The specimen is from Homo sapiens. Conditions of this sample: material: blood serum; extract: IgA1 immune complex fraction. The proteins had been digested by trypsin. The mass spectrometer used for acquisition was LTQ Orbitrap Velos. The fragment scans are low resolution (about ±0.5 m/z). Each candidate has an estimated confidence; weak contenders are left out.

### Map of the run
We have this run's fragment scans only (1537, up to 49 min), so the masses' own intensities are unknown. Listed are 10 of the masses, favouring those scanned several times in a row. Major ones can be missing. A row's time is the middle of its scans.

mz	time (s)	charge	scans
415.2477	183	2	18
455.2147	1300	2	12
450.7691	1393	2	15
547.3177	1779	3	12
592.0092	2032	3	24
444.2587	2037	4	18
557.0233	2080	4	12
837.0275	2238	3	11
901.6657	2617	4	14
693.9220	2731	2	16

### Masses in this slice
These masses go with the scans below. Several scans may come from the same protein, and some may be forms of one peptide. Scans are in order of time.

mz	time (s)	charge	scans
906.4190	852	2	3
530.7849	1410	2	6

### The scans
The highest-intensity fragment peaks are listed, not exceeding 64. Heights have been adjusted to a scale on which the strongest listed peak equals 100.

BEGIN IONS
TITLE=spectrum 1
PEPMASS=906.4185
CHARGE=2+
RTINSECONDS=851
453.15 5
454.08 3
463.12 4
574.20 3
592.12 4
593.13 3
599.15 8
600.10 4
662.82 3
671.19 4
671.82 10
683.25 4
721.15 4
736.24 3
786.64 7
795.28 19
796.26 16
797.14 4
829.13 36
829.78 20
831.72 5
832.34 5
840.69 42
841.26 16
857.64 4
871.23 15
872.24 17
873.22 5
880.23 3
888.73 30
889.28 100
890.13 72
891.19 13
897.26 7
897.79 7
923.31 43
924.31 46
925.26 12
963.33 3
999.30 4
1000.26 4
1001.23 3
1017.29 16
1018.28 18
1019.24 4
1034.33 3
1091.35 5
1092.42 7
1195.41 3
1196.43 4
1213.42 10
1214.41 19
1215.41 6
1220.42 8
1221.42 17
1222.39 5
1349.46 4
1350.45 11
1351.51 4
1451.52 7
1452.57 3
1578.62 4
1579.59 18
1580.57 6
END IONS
Candidates, best first: no peptide assigned

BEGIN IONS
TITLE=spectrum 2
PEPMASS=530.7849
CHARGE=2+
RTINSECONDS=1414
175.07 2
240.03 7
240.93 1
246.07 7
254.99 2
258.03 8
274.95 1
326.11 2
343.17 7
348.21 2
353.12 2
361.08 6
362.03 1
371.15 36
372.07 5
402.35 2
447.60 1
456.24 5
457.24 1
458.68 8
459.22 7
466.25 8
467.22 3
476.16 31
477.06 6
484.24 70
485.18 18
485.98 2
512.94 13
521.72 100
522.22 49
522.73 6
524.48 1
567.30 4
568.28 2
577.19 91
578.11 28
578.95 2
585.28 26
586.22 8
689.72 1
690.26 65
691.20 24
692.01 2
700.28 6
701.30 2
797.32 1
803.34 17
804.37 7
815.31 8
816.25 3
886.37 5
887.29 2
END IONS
Candidates, best first: not identified

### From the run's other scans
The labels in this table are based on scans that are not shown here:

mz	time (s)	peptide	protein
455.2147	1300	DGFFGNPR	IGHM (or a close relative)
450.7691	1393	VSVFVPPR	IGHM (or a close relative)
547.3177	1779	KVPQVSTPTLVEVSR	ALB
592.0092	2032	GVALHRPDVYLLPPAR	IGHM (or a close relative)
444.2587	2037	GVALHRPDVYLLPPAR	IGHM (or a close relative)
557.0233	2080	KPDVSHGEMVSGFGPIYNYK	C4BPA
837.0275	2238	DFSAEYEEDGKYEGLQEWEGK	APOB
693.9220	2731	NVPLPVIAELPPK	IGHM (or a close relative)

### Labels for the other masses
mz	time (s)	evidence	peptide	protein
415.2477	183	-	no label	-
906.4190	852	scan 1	no label	-
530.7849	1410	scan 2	no label	-
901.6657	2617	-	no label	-